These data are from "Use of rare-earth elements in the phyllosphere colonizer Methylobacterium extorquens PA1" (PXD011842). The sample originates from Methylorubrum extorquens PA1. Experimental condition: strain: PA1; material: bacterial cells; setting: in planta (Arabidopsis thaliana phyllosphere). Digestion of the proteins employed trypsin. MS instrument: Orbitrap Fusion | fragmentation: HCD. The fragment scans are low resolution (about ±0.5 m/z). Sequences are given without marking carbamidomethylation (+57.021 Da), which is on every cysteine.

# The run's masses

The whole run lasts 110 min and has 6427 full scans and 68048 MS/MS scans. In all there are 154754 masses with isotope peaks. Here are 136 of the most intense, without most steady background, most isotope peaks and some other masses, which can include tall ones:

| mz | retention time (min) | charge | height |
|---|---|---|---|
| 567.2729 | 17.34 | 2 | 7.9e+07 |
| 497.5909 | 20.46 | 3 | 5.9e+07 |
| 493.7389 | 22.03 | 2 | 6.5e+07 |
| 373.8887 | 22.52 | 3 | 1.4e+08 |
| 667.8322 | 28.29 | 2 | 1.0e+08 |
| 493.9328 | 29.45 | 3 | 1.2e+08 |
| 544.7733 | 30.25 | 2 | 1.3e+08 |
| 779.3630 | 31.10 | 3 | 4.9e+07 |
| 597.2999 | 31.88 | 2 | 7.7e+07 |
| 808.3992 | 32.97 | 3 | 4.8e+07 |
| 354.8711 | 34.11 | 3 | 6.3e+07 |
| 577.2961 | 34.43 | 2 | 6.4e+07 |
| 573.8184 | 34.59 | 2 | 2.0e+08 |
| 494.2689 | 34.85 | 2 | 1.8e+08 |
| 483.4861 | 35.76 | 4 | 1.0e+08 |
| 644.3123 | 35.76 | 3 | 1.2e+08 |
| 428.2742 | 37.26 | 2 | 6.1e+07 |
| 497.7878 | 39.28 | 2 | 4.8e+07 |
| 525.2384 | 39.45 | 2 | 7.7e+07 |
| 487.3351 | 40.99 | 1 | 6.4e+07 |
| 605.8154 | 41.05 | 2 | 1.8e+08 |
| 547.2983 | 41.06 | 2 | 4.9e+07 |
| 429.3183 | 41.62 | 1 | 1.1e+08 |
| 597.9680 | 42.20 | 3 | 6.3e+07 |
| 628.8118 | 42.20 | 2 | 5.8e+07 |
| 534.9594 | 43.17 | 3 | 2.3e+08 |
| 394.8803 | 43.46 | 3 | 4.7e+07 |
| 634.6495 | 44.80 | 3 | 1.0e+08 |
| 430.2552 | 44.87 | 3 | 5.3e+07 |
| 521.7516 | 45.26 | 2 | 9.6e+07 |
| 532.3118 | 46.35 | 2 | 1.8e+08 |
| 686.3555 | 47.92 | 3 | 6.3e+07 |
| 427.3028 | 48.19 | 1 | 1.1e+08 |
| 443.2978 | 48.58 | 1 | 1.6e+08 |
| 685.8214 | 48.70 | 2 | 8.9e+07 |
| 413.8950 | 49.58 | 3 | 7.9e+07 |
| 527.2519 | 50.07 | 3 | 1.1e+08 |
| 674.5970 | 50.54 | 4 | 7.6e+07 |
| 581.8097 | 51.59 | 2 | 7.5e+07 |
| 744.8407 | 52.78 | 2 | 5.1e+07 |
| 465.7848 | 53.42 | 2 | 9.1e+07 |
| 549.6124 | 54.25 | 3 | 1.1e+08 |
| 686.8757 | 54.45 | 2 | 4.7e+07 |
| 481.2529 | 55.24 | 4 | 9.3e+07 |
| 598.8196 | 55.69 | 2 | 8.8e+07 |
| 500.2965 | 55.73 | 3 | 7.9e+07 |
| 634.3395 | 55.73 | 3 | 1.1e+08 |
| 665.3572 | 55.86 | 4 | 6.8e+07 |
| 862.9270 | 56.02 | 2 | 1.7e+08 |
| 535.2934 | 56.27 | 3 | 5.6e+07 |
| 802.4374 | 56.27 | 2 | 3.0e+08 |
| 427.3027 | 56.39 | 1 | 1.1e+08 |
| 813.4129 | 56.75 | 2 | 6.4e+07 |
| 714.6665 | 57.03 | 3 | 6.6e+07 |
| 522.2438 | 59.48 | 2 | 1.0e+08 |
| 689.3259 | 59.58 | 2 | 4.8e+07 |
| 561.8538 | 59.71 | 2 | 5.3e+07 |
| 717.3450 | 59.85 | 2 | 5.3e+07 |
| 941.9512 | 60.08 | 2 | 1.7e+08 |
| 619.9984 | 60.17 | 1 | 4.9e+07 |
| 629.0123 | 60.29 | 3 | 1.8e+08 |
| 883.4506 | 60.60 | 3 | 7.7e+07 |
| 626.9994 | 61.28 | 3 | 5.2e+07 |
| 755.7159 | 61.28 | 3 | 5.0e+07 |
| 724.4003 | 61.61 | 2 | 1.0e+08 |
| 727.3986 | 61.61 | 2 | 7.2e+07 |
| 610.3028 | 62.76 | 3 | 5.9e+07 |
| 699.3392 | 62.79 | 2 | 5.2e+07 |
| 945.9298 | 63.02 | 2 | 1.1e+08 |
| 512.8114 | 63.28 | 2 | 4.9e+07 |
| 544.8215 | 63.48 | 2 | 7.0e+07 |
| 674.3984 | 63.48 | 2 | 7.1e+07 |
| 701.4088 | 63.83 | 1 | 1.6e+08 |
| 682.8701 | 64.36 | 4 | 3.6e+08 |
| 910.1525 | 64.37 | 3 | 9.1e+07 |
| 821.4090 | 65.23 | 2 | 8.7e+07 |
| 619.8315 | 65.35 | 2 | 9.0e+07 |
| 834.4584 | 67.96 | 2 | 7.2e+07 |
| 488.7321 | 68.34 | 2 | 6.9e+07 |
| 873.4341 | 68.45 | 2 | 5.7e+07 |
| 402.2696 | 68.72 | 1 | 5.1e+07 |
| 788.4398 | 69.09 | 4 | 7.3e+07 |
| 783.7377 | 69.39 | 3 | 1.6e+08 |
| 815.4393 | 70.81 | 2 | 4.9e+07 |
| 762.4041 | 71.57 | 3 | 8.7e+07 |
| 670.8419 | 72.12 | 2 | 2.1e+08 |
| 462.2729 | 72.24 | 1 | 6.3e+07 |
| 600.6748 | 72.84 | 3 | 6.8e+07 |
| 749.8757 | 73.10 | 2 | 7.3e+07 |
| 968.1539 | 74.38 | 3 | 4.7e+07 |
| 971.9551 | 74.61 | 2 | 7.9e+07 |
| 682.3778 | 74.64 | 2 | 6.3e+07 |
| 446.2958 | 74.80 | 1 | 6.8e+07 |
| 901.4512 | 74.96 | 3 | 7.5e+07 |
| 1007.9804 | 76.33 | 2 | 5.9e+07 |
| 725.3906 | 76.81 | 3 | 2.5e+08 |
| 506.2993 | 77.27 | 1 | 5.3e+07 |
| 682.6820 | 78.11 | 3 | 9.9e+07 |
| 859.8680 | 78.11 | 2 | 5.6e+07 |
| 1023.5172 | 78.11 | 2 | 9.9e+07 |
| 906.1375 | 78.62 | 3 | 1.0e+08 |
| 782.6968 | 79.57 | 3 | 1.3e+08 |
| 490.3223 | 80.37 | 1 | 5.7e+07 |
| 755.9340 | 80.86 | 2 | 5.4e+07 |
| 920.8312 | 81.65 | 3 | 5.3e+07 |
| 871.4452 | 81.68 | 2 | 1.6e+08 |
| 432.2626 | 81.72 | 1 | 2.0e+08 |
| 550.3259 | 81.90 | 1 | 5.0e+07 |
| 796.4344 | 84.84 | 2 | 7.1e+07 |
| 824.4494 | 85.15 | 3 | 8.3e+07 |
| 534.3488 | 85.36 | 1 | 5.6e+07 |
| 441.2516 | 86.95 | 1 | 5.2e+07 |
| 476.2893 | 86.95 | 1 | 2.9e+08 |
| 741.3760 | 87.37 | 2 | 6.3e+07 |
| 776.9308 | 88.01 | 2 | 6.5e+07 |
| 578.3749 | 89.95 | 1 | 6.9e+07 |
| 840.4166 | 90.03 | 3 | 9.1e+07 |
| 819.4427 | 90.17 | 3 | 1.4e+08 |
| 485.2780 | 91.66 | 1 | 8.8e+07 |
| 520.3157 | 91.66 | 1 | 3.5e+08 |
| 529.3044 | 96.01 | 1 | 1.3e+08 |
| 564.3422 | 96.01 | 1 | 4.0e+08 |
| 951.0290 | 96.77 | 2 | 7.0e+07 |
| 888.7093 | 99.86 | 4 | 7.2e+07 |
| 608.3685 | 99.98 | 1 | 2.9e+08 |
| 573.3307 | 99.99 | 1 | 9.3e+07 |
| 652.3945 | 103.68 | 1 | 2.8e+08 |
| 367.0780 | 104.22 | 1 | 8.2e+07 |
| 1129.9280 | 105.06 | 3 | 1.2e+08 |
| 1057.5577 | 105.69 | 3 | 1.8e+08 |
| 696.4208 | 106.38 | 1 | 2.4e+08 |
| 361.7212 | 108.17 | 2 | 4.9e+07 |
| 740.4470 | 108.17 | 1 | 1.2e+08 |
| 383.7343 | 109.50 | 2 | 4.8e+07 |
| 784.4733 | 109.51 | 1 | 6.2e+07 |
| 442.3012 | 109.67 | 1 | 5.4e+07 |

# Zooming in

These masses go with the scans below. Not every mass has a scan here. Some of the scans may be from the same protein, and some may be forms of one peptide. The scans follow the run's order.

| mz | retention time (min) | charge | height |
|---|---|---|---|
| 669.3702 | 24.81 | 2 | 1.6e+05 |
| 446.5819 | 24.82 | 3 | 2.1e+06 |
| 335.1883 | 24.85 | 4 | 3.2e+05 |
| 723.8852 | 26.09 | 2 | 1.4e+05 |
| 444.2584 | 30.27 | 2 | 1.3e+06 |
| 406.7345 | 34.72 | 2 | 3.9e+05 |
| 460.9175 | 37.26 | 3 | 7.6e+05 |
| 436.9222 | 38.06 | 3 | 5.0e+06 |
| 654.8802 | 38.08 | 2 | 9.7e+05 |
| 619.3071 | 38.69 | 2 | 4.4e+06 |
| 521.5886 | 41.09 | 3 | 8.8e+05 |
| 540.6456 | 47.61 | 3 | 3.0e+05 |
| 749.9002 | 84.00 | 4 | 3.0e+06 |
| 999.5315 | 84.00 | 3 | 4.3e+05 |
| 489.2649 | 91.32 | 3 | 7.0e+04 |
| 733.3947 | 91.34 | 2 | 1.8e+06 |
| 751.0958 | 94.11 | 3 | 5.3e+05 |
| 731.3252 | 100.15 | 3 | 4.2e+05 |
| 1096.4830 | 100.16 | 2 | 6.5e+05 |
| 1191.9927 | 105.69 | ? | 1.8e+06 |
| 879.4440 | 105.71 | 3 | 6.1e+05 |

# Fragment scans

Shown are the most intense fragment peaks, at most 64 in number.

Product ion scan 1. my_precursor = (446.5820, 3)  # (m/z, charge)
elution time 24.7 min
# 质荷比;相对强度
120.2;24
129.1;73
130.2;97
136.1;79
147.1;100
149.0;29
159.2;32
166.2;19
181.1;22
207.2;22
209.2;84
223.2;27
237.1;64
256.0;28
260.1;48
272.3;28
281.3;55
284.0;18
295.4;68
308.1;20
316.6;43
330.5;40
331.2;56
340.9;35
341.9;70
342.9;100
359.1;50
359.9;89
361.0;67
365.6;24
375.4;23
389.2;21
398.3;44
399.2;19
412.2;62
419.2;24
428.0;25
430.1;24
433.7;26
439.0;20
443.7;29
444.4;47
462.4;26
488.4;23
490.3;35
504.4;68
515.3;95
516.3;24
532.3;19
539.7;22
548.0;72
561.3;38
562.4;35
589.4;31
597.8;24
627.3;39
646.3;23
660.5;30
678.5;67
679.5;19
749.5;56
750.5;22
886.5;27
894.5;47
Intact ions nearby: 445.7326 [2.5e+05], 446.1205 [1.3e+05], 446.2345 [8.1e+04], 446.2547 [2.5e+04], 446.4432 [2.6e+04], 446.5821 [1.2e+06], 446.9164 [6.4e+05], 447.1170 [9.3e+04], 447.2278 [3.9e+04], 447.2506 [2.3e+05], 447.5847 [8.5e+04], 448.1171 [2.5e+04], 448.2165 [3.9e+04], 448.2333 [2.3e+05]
Proposed peptide: GSVHAHAYALALK - almost certain
What each peak is: 147.1 (y1), 515.3 (y5), 136.1 (Y immonium), 129.1 (y1-H2O), 548.0 (y10²⁺), 504.4 (b10²⁺), 295.4 (b6²⁺), 678.5 (y6), 412.2 (b8²⁺), 749.5 (y7), 331.2 (y3), 260.1 (y2), 894.5 (b9), 444.4 (y4), 443.7 (y8²⁺), 886.5 (y8), 597.8 (y11²⁺), 516.3 (y5 isotope), 365.6 (y10³⁺), 375.4 (y7²⁺), 539.7 (b11²⁺), 750.5 (y7 isotope), 679.5 (y6 isotope), 166.2 (y3²⁺)

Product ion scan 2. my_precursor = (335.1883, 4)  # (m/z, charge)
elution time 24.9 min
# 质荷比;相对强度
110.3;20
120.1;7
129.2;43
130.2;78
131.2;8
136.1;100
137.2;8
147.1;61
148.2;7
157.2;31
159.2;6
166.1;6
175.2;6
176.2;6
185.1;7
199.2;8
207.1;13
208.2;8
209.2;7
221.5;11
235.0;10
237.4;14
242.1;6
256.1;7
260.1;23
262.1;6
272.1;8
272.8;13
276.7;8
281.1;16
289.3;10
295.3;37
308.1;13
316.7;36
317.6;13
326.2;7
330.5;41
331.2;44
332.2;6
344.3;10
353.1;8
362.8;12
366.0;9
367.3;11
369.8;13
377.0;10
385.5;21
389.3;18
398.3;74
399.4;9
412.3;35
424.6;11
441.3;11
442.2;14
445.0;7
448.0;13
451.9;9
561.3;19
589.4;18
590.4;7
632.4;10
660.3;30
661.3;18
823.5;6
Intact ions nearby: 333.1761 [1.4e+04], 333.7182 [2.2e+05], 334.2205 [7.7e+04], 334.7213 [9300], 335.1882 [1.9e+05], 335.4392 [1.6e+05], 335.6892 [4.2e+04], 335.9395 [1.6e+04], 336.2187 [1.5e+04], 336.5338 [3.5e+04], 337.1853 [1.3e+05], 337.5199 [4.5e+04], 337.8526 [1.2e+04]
Same neutral mass as scan 1, at another charge and at about the same time. The peaks in common include scan 1's b6²⁺, b8²⁺, y1, y2, y3 and y3²⁺.
Proposed peptide: GSVHAHAYALALK - almost certain
What each peak is: 136.1 (Y immonium), 147.1 (y1), 331.2 (y3), 129.2 (y1-H2O), 295.3 (b6²⁺), 412.3 (b8²⁺), 660.3 (b7), 260.1 (y2), 589.4 (b6), 448.0 (b9²⁺), 590.4 (b6 isotope), 166.1 (y3²⁺), 242.1 (y2-H2O), 823.5 (b8)

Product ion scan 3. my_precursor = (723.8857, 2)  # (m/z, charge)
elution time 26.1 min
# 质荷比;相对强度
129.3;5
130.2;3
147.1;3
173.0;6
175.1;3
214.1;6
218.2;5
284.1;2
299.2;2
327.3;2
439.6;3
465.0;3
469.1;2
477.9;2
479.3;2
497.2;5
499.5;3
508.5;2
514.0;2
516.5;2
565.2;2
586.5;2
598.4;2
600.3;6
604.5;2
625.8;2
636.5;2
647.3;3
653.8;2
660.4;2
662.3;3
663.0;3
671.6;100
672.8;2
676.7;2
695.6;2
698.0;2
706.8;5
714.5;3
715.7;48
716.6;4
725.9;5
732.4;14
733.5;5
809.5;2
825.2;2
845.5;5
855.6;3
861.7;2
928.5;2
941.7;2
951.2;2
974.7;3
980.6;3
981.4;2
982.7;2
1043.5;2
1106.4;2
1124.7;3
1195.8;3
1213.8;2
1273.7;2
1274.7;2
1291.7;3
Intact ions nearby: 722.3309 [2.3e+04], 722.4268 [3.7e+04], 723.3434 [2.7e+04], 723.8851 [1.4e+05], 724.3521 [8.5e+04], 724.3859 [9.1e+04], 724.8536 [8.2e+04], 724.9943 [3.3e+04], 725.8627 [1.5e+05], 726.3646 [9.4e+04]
Proposed peptide: unknown

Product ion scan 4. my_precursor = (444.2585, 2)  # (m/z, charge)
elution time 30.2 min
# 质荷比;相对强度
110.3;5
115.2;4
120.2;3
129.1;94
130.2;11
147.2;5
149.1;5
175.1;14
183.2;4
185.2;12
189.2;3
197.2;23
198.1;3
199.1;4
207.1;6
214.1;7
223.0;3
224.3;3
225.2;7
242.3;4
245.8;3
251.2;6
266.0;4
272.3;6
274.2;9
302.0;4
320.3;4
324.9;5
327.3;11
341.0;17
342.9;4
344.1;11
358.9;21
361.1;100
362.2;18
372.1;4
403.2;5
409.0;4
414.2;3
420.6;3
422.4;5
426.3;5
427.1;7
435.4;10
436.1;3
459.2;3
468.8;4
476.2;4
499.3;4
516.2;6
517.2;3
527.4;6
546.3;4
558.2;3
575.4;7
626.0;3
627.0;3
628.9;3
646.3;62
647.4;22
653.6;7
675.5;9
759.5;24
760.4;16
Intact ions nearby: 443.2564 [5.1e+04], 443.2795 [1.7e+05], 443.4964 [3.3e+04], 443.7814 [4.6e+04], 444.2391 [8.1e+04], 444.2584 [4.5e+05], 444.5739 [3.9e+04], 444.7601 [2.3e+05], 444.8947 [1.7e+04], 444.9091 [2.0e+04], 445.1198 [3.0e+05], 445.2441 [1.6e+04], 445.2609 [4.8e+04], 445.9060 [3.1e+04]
Proposed peptide: KIAVDWR - almost certain
What each peak is: 361.1 (y2), 646.3 (y5), 759.5 (y6), 647.4 (y5 isotope), 362.2 (y2 isotope), 175.1 (y1), 435.4 (p-H2O²⁺), 575.4 (y4), 225.2 (b2-NH3), 527.4 (b5), 476.2 (y3), 242.3 (b2), 459.2 (y3-NH3)

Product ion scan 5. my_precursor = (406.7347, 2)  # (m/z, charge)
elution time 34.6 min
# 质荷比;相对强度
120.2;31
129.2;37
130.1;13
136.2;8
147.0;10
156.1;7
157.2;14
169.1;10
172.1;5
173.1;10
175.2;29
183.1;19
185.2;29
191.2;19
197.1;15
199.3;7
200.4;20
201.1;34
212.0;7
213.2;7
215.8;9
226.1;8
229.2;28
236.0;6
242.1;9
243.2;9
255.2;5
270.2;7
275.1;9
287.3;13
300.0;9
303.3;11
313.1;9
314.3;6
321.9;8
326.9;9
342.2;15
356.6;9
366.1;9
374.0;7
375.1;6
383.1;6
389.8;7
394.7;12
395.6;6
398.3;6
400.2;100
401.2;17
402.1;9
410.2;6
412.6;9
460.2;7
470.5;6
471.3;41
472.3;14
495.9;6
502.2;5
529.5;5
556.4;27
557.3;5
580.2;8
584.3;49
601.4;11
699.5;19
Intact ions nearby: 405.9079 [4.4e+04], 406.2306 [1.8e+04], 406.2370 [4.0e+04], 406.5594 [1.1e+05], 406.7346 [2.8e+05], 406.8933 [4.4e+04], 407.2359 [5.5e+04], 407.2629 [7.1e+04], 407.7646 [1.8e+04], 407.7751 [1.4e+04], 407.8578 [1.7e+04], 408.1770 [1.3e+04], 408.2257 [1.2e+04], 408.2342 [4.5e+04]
Proposed peptide: LDLAPAGR - almost certain
What each peak is: 400.2 (y4), 584.3 (y6), 471.3 (y5), 201.1 (a2 or y4²⁺), 175.2 (y1), 229.2 (b2), 699.5 (y7), 401.2 (y4 isotope), 342.2 (b3), 472.3 (y5 isotope), 157.2 (y1-H2O), 303.3 (y3)

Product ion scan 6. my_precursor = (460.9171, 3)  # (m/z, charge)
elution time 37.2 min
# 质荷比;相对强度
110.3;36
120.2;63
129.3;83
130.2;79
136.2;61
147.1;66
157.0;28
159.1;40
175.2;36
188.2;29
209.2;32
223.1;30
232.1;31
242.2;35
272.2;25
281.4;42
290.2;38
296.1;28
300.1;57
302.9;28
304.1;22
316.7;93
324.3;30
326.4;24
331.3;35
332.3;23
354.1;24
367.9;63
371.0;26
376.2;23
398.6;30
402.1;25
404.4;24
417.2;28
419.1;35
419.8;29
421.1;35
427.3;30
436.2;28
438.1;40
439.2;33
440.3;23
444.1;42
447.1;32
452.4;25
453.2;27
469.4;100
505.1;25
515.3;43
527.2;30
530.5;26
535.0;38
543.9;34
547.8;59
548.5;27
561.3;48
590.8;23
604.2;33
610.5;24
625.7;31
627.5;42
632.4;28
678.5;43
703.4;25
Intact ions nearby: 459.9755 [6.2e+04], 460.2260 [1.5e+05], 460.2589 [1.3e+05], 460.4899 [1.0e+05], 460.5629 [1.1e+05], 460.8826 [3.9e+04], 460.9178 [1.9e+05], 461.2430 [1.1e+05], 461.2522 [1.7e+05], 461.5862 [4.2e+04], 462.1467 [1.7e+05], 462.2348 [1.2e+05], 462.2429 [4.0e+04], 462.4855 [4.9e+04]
Relative to scan 1, this peptide measures about 43.01 Da heavier. Shared peaks include scan 1's y1, y3, y5, y6 and y10²⁺. Shifted by that mass, divided by the ion's charge: scan 1's b6²⁺ to 316.7, b11²⁺ to 561.3.
Proposed peptide: (carb)-GSVHAHAYALALK - more likely than not
What each peak is: 469.4 (b9²⁺), 316.7 (b6²⁺), 147.1 (y1), 136.2 (Y immonium), 547.8 (y10²⁺), 561.3 (b11²⁺), 678.5 (y6), 515.3 (y5), 444.1 (y8²⁺ or y4), 110.3 (H immonium), 331.3 (y3), 242.2 (y2-H2O), 188.2 (b2), 703.4 (b7)

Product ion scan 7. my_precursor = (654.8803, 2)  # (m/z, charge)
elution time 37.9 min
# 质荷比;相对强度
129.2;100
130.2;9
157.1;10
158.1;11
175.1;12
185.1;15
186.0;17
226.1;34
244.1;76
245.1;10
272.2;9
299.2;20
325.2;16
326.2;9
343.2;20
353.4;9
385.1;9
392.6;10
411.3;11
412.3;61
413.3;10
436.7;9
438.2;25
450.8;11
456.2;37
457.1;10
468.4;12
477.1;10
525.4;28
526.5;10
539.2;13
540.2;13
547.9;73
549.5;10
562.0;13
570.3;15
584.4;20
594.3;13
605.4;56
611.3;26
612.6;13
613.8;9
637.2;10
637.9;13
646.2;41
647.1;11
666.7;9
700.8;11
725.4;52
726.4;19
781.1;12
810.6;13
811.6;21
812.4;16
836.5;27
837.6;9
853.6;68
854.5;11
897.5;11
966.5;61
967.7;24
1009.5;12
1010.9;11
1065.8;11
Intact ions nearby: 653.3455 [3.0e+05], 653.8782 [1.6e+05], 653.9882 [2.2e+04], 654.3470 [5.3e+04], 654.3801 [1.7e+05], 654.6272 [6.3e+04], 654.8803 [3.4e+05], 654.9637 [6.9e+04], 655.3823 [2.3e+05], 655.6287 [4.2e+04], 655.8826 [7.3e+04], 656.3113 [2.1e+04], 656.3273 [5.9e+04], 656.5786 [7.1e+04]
Proposed peptide: VDKLQAELPAPK - almost certain
What each peak is: 129.2 (y1-H2O), 244.1 (y2), 547.9 (y10²⁺), 853.6 (y8), 966.5 (y9), 412.3 (y4), 605.4 (y11²⁺), 725.4 (y7), 646.2 (p-H2O²⁺), 456.2 (b4), 226.1 (y2-H2O), 525.4 (y5), 438.2 (b4-H2O), 967.7 (y9 isotope), 584.4 (b5), 343.2 (b3), 726.4 (y7 isotope), 325.2 (b3-H2O), 854.5 (y8 isotope), 897.5 (b8), 526.5 (y5 isotope), 413.3 (y4 isotope), 457.1 (b4 isotope)

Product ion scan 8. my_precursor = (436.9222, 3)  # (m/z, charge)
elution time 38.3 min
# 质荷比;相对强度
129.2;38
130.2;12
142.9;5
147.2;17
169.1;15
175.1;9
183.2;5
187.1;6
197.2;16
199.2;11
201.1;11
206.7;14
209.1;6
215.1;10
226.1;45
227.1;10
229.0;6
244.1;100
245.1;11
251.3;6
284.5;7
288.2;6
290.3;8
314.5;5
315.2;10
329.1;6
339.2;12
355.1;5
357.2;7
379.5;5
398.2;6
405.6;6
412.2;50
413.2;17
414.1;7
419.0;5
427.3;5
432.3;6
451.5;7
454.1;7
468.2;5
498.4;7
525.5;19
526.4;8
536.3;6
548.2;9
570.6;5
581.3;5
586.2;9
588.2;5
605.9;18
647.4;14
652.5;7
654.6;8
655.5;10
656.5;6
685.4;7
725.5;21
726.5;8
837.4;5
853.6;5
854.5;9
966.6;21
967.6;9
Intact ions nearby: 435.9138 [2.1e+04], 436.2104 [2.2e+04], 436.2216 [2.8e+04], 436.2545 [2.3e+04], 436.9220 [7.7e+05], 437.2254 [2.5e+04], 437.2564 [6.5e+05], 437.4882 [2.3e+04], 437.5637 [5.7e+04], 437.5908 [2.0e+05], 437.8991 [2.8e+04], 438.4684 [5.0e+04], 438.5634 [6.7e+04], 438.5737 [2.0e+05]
Same neutral mass as scan 7, at another charge and at about the same time. Recurring here: that scan's y2, y4, y5, y7, y8, y9 and y10²⁺.
Proposed peptide: VDKLQAELPAPK - almost certain
What each peak is: 244.1 (y2), 412.2 (y4), 226.1 (y2-H2O), 129.2 (y1-H2O), 725.5 (y7), 966.6 (y9), 525.5 (y5), 413.2 (y4 isotope), 147.2 (y1), 197.2 (b2-H2O), 206.7 (y4²⁺), 315.2 (y3), 215.1 (b2), 655.5 (b6), 548.2 (y10²⁺), 967.6 (y9 isotope), 526.4 (y5 isotope), 654.6 (y6), 726.5 (y7 isotope), 187.1 (a2), 427.3 (y8²⁺), 853.6 (y8)

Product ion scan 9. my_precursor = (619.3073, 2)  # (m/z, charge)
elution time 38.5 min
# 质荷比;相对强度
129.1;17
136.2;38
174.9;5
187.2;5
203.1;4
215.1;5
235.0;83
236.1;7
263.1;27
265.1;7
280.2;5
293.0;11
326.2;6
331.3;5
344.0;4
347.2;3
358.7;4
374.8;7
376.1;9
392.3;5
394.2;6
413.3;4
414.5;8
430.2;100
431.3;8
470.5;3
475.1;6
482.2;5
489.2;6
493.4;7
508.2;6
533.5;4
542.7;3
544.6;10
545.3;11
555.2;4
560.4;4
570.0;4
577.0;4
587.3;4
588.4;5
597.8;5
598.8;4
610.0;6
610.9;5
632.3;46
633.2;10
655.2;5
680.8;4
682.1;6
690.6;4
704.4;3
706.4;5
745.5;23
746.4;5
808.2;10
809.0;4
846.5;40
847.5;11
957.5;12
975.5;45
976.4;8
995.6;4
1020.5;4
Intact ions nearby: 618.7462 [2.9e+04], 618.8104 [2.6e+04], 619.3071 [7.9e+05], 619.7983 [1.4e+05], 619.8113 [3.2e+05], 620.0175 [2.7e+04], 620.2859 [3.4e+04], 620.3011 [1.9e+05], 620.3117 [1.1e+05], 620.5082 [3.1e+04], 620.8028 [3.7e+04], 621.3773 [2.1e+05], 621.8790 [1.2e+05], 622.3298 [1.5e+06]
Proposed peptide: VYETLSDPTGR - almost certain
What each peak is: 430.2 (y4), 235.0 (a2), 632.3 (y6), 975.5 (y9), 846.5 (y8), 136.2 (Y immonium), 263.1 (b2), 745.5 (y7), 957.5 (y9-H2O), 847.5 (y8 isotope), 545.3 (y5), 633.2 (y6 isotope), 808.2 (b7), 976.4 (y9 isotope), 431.3 (y4 isotope), 493.4 (b4), 475.1 (b4-H2O), 215.1 (y2-NH3), 588.4 (b5-H2O), 392.3 (b3), 746.4 (y7 isotope), 413.3 (y4-NH3), 809.0 (b7 isotope)

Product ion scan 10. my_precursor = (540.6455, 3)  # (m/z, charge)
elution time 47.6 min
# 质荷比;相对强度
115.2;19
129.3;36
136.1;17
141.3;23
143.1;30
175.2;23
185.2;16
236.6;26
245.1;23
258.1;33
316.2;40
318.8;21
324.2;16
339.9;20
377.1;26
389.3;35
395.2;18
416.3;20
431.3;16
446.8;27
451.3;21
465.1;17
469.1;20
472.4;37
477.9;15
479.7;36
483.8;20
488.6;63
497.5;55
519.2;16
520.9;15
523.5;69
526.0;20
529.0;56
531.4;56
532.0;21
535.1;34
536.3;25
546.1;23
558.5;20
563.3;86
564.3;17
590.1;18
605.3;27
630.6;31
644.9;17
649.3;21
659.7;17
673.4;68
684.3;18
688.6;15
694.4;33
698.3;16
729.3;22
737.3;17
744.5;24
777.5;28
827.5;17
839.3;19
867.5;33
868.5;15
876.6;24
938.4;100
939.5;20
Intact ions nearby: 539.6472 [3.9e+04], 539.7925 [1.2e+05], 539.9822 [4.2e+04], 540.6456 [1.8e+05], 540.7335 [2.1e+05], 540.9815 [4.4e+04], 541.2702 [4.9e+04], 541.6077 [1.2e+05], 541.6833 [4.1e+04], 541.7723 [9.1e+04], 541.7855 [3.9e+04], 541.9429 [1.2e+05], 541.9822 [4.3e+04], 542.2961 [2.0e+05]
Proposed peptide: LLHTALQVASNPSLR - almost certain
What each peak is: 673.4 (y6), 472.4 (y4), 389.3 (b7²⁺), 535.1 (p-H2O³⁺), 777.5 (b7), 744.5 (y7), 876.6 (b8), 175.2 (y1), 649.3 (b6)

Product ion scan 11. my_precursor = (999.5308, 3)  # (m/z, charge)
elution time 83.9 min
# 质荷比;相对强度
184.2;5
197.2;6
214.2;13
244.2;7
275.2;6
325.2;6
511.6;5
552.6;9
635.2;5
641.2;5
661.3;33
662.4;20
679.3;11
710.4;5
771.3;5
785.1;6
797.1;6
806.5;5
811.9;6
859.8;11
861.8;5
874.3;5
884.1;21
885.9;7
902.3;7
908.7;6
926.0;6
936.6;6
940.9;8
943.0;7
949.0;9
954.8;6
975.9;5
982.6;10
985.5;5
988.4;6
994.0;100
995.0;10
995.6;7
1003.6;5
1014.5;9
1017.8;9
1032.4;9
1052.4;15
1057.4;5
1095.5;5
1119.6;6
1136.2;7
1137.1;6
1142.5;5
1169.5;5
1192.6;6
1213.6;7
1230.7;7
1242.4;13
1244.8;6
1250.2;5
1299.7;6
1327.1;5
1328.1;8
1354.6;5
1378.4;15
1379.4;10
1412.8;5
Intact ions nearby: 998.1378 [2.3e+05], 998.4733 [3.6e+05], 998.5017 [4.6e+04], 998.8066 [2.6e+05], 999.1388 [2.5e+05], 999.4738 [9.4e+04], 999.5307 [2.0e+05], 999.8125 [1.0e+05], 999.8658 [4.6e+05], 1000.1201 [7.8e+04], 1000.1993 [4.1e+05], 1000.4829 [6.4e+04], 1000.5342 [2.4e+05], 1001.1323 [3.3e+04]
Proposed peptide: QITGVDLDKFLPTPNINLDKIPECQK - almost certain
What each peak is: 661.3 (y5), 884.1 (y15²⁺), 1378.4 (y24²⁺), 214.2 (a2), 679.3 (y11²⁺), 1017.8 (y8), 1014.5 (y17²⁺), 940.9 (y16²⁺), 1230.7 (b11), 785.1 (y13²⁺), 1244.8 (y10), 275.2 (y2), 1192.6 (y20²⁺)

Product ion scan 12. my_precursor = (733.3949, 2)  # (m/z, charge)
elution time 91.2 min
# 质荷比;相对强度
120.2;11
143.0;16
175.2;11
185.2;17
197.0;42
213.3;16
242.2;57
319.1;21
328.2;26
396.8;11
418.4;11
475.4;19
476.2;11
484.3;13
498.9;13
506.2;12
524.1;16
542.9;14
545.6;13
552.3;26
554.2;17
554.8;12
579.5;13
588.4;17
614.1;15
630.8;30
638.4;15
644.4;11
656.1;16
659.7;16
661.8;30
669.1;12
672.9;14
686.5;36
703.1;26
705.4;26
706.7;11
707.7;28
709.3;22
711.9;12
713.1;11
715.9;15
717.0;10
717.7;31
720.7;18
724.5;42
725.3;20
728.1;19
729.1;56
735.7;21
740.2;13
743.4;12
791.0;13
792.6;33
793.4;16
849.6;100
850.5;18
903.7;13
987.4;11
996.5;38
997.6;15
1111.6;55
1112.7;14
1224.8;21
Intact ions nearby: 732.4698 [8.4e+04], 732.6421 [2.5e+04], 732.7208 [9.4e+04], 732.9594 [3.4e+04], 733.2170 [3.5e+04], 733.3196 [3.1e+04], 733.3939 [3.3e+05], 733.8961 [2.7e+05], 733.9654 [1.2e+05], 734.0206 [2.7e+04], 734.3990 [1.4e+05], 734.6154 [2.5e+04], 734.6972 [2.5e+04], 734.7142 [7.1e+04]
Proposed peptide: AAVIDFGGFLGVGSR - almost certain
What each peak is: 849.6 (y9), 242.2 (b3), 1111.6 (y11), 724.5 (p-H2O²⁺), 996.5 (y10), 792.6 (y8), 735.7 (y7), 319.1 (y3), 1224.8 (y12), 475.4 (y5), 850.5 (y9 isotope), 588.4 (y6), 793.4 (y8 isotope), 143.0 (b2), 997.6 (y10 isotope), 1112.7 (y11 isotope), 498.9 (y10²⁺), 418.4 (y4), 120.2 (F immonium), 175.2 (y1)

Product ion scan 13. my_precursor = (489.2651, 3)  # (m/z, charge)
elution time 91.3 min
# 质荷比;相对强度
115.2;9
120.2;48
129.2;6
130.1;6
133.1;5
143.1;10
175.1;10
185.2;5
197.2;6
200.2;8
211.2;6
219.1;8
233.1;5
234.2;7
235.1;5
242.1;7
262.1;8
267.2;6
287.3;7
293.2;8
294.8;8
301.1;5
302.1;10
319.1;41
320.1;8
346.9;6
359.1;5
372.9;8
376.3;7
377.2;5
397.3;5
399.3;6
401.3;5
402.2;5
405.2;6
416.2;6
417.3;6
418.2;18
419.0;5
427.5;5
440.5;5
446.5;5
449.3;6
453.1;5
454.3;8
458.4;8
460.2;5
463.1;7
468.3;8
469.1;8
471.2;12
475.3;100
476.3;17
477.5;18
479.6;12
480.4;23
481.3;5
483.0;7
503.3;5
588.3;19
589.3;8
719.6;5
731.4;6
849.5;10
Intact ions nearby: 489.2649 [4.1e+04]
The same neutral mass as scan 12, at another charge and at about the same time. Shared peaks include that scan's b2, b3, y1, y3, y4, y5, y6 and y9.
Proposed peptide: AAVIDFGGFLGVGSR - almost certain
What each peak is: 475.3 (y5), 120.2 (F immonium), 319.1 (y3), 588.3 (y6), 418.2 (y4), 476.3 (y5 isotope), 175.1 (y1), 849.5 (y9), 143.1 (b2), 302.1 (y3-NH3), 262.1 (y2), 242.1 (b3), 731.4 (b8)

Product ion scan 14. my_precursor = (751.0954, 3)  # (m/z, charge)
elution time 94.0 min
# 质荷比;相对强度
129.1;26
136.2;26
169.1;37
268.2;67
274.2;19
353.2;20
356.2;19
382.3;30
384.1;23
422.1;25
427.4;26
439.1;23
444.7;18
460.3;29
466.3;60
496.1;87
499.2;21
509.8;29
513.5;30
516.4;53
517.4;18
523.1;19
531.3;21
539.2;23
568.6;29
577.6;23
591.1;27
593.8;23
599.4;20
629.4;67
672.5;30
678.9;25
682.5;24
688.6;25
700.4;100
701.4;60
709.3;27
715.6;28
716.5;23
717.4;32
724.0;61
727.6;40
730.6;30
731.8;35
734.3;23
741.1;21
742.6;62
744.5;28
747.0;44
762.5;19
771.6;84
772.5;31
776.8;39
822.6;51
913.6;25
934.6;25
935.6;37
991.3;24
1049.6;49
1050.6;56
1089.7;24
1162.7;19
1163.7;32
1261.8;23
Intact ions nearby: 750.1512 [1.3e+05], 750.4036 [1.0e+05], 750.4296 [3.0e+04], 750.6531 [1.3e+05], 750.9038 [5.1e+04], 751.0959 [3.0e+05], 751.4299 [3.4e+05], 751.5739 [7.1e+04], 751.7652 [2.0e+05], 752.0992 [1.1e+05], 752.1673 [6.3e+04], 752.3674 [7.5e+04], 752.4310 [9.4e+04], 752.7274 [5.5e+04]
Proposed peptide: IDKPSAPIPAVLDYAAIEIVR - almost certain
What each peak is: 700.4 (y6), 496.1 (b10²⁺), 771.6 (y7), 629.4 (y5), 701.4 (y6 isotope), 516.4 (y4), 822.6 (b8), 1049.6 (y9), 776.8 (b15²⁺), 772.5 (y7 isotope), 460.3 (b9²⁺), 715.6 (y13²⁺), 709.3 (b7), 136.2 (Y immonium), 934.6 (y8), 1089.7 (b11), 682.5 (y6-H2O), 1261.8 (y11), 741.1 (b14²⁺), 1162.7 (y10), 274.2 (y2), 517.4 (y4 isotope)

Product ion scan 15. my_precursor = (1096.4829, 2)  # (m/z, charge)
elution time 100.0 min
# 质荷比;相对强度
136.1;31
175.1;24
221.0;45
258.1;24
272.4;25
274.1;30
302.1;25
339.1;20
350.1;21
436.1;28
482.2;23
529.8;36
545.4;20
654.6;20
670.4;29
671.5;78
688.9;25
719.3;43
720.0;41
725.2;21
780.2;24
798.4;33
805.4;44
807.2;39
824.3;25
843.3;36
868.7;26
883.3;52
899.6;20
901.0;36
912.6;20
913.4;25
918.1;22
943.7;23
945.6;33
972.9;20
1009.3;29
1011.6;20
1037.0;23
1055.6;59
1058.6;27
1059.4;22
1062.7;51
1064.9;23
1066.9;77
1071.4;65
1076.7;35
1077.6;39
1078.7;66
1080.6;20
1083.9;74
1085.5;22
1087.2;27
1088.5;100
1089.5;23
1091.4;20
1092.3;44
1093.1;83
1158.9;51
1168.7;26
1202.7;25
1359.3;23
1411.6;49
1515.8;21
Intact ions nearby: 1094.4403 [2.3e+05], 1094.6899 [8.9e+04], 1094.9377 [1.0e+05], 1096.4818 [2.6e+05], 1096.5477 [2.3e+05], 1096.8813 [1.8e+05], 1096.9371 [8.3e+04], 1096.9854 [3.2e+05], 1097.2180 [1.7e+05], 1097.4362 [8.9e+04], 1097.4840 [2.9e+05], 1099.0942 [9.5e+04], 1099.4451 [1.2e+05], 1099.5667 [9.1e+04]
Proposed peptide: YGEMSTLGNYMFQSFNFR - highly likely
What each peak is: 221.0 (b2), 1076.7 (y8), 945.6 (y7), 798.4 (y6), 670.4 (y5), 436.1 (y3), 1058.6 (y8-H2O), 175.1 (y1), 350.1 (b3)

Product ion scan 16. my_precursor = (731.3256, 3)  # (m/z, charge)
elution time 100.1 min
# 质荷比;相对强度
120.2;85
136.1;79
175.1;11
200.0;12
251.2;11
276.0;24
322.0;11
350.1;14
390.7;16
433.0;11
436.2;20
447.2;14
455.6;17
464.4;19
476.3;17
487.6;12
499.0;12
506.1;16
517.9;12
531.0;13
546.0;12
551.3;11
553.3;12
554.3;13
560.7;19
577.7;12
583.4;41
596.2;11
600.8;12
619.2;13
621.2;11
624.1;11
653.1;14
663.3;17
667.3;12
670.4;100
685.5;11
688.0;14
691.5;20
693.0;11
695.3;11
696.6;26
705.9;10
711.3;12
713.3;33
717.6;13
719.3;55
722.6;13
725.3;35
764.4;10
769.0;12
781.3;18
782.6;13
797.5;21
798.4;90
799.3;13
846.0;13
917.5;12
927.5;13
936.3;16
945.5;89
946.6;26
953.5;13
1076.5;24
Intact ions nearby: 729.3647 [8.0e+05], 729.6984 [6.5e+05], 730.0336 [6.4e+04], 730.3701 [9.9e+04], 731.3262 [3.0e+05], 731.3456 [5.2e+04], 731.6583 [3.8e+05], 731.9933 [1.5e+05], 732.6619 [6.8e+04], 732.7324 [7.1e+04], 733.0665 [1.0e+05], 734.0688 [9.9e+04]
Same neutral mass as scan 15, at another charge and at about the same time. Recurring here: scan 15's b3, y1, y3, y5, y6, y7 and y8.
Proposed peptide: YGEMSTLGNYMFQSFNFR - almost certain
What each peak is: 670.4 (y5), 798.4 (y6), 945.5 (y7), 120.2 (F immonium), 136.1 (Y immonium), 583.4 (y4), 725.3 (p-H2O³⁺), 946.6 (y7 isotope), 1076.5 (y8), 436.2 (y3), 350.1 (b3), 799.3 (y6 isotope), 953.5 (b9), 175.1 (y1), 764.4 (b7-H2O), 705.9 (y11²⁺)

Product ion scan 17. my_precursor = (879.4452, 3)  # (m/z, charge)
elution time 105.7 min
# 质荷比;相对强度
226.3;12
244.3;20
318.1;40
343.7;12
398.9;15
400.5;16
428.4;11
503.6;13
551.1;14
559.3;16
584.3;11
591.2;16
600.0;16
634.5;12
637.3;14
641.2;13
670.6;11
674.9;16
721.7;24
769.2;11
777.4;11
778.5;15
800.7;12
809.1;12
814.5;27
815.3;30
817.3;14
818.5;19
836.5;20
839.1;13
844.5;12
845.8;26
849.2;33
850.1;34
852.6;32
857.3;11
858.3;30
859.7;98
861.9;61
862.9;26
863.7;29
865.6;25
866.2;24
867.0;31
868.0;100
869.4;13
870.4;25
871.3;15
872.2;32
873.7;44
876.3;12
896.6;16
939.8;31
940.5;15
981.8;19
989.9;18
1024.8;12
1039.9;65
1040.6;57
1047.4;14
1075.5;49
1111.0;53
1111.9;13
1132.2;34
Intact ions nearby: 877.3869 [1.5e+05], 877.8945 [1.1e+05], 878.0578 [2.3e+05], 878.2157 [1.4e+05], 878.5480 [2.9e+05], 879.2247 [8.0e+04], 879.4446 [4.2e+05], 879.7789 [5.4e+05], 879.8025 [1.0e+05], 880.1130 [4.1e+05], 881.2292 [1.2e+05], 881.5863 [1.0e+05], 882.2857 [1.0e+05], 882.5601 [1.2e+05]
Proposed peptide: SDDVAATVSYADLAEIAVDIATNRR - highly likely
What each peak is: 1039.9 (y19²⁺), 1111.0 (y21²⁺), 1075.5 (y20²⁺), 873.7 (p-H2O³⁺), 318.1 (b3), 939.8 (y17²⁺), 814.5 (y15²⁺), 721.7 (y13²⁺), 559.3 (b6)

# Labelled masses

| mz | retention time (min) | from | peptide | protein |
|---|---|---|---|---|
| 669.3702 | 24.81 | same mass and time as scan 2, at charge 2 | GSVHAHAYALALK | cat |
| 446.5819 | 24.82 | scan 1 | GSVHAHAYALALK | cat |
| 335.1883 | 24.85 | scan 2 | GSVHAHAYALALK | cat |
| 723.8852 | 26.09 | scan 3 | unlabelled | - |
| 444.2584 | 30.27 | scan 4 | KIAVDWR | PRC-barrel domain protein (A0A2N9AQ00) |
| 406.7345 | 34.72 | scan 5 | LDLAPAGR | folB |
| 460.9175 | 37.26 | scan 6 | (carb)-GSVHAHAYALALK (uncertain) | cat, if the peptide is right |
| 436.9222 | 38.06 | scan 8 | VDKLQAELPAPK | cat |
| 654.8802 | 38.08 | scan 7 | VDKLQAELPAPK | cat |
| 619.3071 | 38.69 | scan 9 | VYETLSDPTGR | cat |
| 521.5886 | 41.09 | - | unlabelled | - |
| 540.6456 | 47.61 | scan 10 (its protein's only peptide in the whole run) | LLHTALQVASNPSLR | Oxidoreductase (A0A2N9AY07) (rests on one peptide) |
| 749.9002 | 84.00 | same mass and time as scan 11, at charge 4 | QITGVDLDKFLPTPNINLDKIPECQK | cat |
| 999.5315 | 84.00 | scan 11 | QITGVDLDKFLPTPNINLDKIPECQK | cat |
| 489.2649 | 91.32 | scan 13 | AAVIDFGGFLGVGSR | PRC-barrel domain protein (A0A2N9AQ00) |
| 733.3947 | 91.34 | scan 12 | AAVIDFGGFLGVGSR | PRC-barrel domain protein (A0A2N9AQ00) |
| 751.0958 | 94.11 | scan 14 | IDKPSAPIPAVLDYAAIEIVR | folB |
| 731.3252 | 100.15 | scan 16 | YGEMSTLGNYMFQSFNFR | cat |
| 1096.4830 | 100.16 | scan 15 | YGEMSTLGNYMFQSFNFR | cat |
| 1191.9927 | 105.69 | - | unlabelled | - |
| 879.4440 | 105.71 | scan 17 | SDDVAATVSYADLAEIAVDIATNRR | folB |

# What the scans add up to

- Scans 1, 2, 7, 8, 9, 11, 15 and 16: 5 peptides of Manganese catalase (cat, A0A1S1P8D3, Methylorubrum extorquens). These scans cover residues 5-16, 34-51, 166-176 and 186-224 of its 307 residues. Scan 6 may belong here too.
- Scans 4, 12 and 13: 2 peptides of PRC-barrel domain protein (TK0001_2618, A0A2N9AQ00, Methylorubrum extorquens). These scans cover residues 146-167 of its 265 residues.
- Scans 5, 14 and 17: 3 peptides of 7,8-dihydroneopterin aldolase (folB, A0AAX3WK14, Methylorubrum extorquens). These scans cover residues 37-69 and 98-118 of its 130 residues.